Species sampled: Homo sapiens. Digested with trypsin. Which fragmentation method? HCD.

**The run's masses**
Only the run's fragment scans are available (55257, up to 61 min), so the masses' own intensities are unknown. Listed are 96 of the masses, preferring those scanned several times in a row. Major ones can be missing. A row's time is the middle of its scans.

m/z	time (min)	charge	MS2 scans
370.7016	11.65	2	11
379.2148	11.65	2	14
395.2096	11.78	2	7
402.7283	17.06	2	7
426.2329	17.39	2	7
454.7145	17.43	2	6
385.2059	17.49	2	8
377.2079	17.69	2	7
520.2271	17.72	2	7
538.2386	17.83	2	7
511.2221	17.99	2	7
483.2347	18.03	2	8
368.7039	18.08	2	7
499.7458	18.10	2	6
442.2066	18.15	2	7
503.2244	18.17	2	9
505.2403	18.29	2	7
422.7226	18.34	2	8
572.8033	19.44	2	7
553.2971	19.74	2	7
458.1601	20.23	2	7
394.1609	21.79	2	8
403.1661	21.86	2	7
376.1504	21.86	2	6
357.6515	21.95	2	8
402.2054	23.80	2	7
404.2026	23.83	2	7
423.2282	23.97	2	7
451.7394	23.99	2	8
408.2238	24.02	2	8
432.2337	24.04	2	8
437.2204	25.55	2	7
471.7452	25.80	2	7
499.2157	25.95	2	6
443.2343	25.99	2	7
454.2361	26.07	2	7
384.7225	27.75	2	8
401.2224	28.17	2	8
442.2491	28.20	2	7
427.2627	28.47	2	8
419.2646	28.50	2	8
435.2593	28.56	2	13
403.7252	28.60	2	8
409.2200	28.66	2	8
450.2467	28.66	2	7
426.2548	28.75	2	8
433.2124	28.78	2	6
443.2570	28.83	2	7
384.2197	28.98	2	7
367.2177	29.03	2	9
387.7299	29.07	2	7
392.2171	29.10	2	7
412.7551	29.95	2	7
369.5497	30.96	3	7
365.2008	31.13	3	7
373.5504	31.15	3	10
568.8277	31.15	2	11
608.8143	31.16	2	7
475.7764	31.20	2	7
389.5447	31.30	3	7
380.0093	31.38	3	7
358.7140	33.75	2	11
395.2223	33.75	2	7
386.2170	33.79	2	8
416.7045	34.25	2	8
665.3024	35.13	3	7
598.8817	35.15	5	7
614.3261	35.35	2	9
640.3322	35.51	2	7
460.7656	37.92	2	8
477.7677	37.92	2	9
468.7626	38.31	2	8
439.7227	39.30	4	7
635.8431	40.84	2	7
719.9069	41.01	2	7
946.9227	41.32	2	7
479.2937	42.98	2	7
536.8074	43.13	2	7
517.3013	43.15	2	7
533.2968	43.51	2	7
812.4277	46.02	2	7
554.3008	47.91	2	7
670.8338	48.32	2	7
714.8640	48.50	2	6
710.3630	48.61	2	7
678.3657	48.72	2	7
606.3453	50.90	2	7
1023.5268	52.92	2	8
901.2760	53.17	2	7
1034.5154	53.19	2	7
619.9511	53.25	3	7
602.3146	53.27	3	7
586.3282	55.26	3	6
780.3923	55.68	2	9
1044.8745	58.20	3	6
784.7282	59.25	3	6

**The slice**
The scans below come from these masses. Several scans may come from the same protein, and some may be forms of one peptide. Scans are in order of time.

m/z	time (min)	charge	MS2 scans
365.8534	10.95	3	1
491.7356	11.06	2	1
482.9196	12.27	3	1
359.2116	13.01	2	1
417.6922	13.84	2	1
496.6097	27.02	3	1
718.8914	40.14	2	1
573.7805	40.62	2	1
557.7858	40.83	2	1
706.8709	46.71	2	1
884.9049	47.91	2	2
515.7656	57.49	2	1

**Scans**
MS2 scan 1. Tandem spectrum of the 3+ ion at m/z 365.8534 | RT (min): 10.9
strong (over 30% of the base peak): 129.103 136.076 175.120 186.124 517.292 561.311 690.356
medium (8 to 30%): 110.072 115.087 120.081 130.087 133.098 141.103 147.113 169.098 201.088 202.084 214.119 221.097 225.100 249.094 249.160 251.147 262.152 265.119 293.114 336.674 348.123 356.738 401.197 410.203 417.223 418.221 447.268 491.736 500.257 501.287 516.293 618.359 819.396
Peak assignments: 175.120 y1 +R | 561.311 y5 | 690.356 y6 +E | 819.396 y7 +E | 410.203 y7(2+) | 491.736 y8(2+) +Y | 336.674 y6-H2O(2+) | 401.197 y7-H2O(2+) | 249.160 a2 | 136.076 Imm-Y
Candidate: LYEEGSNKR
P(correct): 0.99
Also possible: none in contention
Source protein: Proteasome subunit alpha type-3 (PSMA3, P25788)

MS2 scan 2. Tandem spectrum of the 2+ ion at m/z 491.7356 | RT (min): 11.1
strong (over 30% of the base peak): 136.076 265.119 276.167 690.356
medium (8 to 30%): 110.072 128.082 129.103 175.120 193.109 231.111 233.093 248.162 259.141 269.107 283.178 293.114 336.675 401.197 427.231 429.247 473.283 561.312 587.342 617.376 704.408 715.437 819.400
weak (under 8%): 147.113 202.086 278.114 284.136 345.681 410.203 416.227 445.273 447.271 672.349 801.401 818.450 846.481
Compared with scan 1, the neutral mass is about 113.08 Da lighter. Recurring here: scan 1's y1, y5, y6, y7 and y7(2+).
Peak assignments: 175.120 y1 +R | 561.312 y5 | 690.356 y6 +E | 345.681 y6(2+) | 819.400 y7 +E | 410.203 y7(2+) | 293.114 b2 +YE | 672.349 y6-H2O | 336.675 y6-H2O(2+) | 401.197 y7-H2O(2+) | 265.119 a2 | 136.076 Imm-Y
Candidate: YEEGSNKR
P(correct): 0.95
Also possible: none in contention
Source protein: Proteasome subunit alpha type-3 (PSMA3, P25788)

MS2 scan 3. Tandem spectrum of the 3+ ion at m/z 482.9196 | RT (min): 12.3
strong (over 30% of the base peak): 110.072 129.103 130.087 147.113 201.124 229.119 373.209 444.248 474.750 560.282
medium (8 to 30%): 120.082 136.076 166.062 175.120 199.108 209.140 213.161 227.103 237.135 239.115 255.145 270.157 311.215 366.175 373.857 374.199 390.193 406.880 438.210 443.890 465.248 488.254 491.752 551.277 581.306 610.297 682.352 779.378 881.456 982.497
Peak assignments: 147.113 y1 +K | 373.209 y3 +PE | 444.248 y4 +A | 581.306 y5 +H | 682.352 y6 +T | 881.456 y8 +AQ | 982.497 y9 +T | 491.752 y9(2+) | 560.282 y10(2+) +H | 373.857 y10(3+) | 406.880 y11(3+) +V | 229.119 b2 +VE | 465.248 b4 +VH | 129.103 y1-H2O | 130.087 y1-NH3 | 551.277 y10-H2O(2+) | 201.124 a2 | 199.108 internal PE-CO | 209.140 internal VH-CO | 227.103 internal PE | 237.135 internal VH | 239.115 internal HT | 366.175 internal EVH | 438.210 internal HTAQ | 110.072 Imm-H
Candidate: VEVHTAQTHAPEK
P(correct): 0.99
Also possible: none in contention

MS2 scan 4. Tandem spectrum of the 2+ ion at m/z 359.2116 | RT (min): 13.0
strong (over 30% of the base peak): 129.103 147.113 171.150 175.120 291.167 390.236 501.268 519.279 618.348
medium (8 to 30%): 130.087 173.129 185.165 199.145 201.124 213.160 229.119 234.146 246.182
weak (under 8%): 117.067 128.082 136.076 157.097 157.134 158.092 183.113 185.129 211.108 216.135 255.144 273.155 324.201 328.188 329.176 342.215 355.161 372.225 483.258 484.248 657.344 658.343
Peak assignments: 147.113 y1 +K | 234.146 y2 +S | 291.167 y3 +G | 390.236 y4 +V | 519.279 y5 +E | 618.348 y6 +V | 199.145 b2 +VV | 328.188 b3 +E | 129.103 y1-H2O | 130.087 y1-NH3 | 216.135 y2-H2O | 273.155 y3-H2O | 372.225 y4-H2O | 501.268 y5-H2O | 171.150 a2 | 157.097 internal VG | 201.124 internal VE-CO | 211.108 internal VE-H2O | 229.119 internal VE
Candidate: VVEVGSK
P(correct): 0.95
Also possible: none in contention
Source protein: Pyruvate kinase PKM (PKM, P14618)

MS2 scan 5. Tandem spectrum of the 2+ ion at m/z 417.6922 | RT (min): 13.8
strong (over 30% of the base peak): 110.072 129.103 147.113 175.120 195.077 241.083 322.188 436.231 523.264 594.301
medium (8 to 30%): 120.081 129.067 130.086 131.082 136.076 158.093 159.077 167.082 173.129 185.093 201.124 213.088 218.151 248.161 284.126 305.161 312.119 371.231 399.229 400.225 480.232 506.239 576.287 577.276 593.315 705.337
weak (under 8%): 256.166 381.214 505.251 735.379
Peak assignments: 175.120 y1 +R | 322.188 y2 +F | 436.231 y3 +N | 523.264 y4 +S | 594.301 y5 +A | 705.337 y6 +E[-18.0106] | 241.083 b2 +EE[-18.0106] | 312.119 b3 +A | 158.093 y1-NH3 | 305.161 y2-NH3 | 505.251 y4-H2O | 506.239 y4-NH3 | 576.287 y5-H2O | 577.276 y5-NH3 | 213.088 a2 | 284.126 a3 | 131.082 internal AS-CO | 159.077 internal AS | 120.081 Imm-F
Candidate: EE[-18.0106]ASNFR
P(correct): 0.55
Also possible: E[-18.0106]EASNFR, 0.35
Source protein: Proteasome subunit alpha type-3 (PSMA3, P25788)

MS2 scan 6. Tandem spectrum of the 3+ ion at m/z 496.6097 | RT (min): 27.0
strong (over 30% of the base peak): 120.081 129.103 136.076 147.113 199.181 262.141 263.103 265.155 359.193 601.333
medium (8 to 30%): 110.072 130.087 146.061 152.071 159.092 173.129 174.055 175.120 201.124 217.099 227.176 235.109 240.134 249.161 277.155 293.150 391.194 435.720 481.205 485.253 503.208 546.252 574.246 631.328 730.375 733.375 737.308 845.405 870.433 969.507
Peak assignments: -
Candidate: not identified

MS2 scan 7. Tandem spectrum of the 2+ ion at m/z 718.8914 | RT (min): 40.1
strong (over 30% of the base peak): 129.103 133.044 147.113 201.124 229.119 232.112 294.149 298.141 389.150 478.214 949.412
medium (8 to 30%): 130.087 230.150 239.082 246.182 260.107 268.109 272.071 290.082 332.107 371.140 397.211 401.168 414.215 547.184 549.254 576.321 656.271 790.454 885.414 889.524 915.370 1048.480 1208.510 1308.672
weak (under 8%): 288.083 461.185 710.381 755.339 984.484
Peak assignments: 147.113 y1 +K | 246.182 y2 +V | 576.321 y5 +GC[+57.0215]L | 790.454 y7 +TL | 889.524 y8 +V | 1308.672 y12 | 129.103 y1-H2O | 130.087 y1-NH3 | 710.381 parent-NH3(2+) | 133.044 Imm-C(cam)
Candidate: KSNSMVTLGC[+57.0215]LVK
P(correct): 0.90
Also possible: none in contention

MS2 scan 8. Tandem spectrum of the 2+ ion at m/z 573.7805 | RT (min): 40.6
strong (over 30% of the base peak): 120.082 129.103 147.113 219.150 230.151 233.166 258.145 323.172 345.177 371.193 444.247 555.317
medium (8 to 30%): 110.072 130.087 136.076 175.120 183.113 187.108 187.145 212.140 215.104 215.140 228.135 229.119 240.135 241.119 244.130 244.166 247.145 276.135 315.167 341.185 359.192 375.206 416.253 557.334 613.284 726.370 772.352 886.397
Peak assignments: 147.113 y1 +K | 772.352 y6 | 247.145 b2 +VF | 375.206 b3 +Q | 129.103 y1-H2O | 130.087 y1-NH3 | 219.150 a2 | 120.082 Imm-F | 136.076 Imm-Y
Candidate: VFQVEYAM[+31.9898]K
P(correct): 0.25
Also possible: none in contention
Source protein: Proteasome subunit alpha type-3 (PSMA3, P25788), if the peptide is right

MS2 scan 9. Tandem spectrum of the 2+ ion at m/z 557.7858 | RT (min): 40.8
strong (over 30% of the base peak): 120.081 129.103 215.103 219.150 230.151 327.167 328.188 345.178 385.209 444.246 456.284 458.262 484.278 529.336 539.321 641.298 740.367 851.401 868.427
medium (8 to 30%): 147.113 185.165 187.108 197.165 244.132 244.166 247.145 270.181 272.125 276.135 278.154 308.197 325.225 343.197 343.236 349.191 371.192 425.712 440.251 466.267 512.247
Peak assignments: 147.113 y1 +K | 278.154 y2 +M | 349.191 y3 +A | 641.298 y5 +EY | 740.367 y6 +V | 868.427 y7 +Q | 247.145 b2 +VF | 129.103 y1-H2O | 851.401 y7-NH3 | 425.712 y7-H2O(2+) | 219.150 a2 | 120.081 Imm-F
Candidate: VFQVEYAMK
P(correct): 0.99
Also possible: none in contention
Source protein: Proteasome subunit alpha type-3 (PSMA3, P25788)

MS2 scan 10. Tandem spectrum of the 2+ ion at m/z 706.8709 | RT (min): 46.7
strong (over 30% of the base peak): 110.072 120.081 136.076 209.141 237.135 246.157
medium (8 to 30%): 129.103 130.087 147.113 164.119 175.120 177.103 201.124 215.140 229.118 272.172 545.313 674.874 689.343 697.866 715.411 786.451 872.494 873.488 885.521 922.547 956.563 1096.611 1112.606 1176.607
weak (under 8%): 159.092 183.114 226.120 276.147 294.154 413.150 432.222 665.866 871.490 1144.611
Peak assignments: 175.120 y1 +R | 246.157 y2 +A | 432.222 y4 +AD | 715.411 y7 +GLL | 786.451 y8 +A | 885.521 y9 +V | 956.563 y10 +A | 1176.607 y12 +GM[+31.9898] | 237.135 b2 +HV | 294.154 b3 +G | 276.147 b3-H2O | 209.141 a2 | 697.866 parent-H2O(2+) | 110.072 Imm-H
Candidate: HVGM[+31.9898]AVAGLLADAR
P(correct): 0.90
Also possible: none in contention
Source protein: Proteasome subunit alpha type-3 (PSMA3, P25788)

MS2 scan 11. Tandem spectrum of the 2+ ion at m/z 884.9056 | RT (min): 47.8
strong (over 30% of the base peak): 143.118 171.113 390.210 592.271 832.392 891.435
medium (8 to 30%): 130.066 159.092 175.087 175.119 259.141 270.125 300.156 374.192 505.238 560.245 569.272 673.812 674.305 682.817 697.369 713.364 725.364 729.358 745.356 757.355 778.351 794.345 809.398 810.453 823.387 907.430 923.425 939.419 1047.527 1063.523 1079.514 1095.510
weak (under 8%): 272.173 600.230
Peak assignments: -
Candidate: unknown

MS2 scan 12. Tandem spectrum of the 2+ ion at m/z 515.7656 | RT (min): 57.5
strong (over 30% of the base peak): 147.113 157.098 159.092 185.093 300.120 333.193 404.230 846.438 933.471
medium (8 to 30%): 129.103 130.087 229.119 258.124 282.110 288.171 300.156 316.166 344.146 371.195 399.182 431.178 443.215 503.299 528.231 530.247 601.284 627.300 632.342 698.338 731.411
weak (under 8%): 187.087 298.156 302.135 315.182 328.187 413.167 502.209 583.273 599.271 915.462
Peak assignments: 147.113 y1 +K | 333.193 y2 +W | 404.230 y3 +A | 503.299 y4 +V | 632.342 y5 +E | 731.411 y6 +V | 846.438 y7 +D | 933.471 y8 +S | 185.093 b2 +PS | 300.120 b3 +D | 528.231 b5 +VE | 627.300 b6 +V | 698.338 b7 +A | 129.103 y1-H2O | 130.087 y1-NH3 | 315.182 y2-H2O | 316.166 y2-NH3 | 915.462 y8-H2O | 282.110 b3-H2O | 157.098 a2 | 229.119 internal VE | 258.124 internal AW | 300.156 internal EVA | 302.135 internal SDV | 328.187 internal VEV | 344.146 internal DVE | 431.178 internal SDVE | 443.215 internal DVEV | 159.092 Imm-W
Candidate: PSDVEVAWK
P(correct): 0.99
Also possible: none in contention

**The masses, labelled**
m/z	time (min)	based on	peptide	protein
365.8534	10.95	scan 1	LYEEGSNKR	PSMA3
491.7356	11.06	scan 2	YEEGSNKR	PSMA3
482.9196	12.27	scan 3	VEVHTAQTHAPEK	-
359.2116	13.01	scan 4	VVEVGSK	PKM
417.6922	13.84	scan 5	EE[-18.0106]ASNFR (site uncertain)	PSMA3
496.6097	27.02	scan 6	no label	-
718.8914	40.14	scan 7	KSNSMVTLGC[+57.0215]LVK	-
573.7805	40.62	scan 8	VFQVEYAM[+31.9898]K (only a guess)	PSMA3, if the peptide is right
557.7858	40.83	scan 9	VFQVEYAMK	PSMA3
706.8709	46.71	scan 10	HVGM[+31.9898]AVAGLLADAR	PSMA3
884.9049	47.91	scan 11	no label	-
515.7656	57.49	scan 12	PSDVEVAWK	-

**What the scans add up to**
- Scans 1, 2, 5, 9 and 10: 5 peptides of Proteasome subunit alpha type-3 (PSMA3, P25788). These scans cover residues 21-29, 58-66, 73-86 and 94-100 of its 255 residues. Scan 8 may belong here too.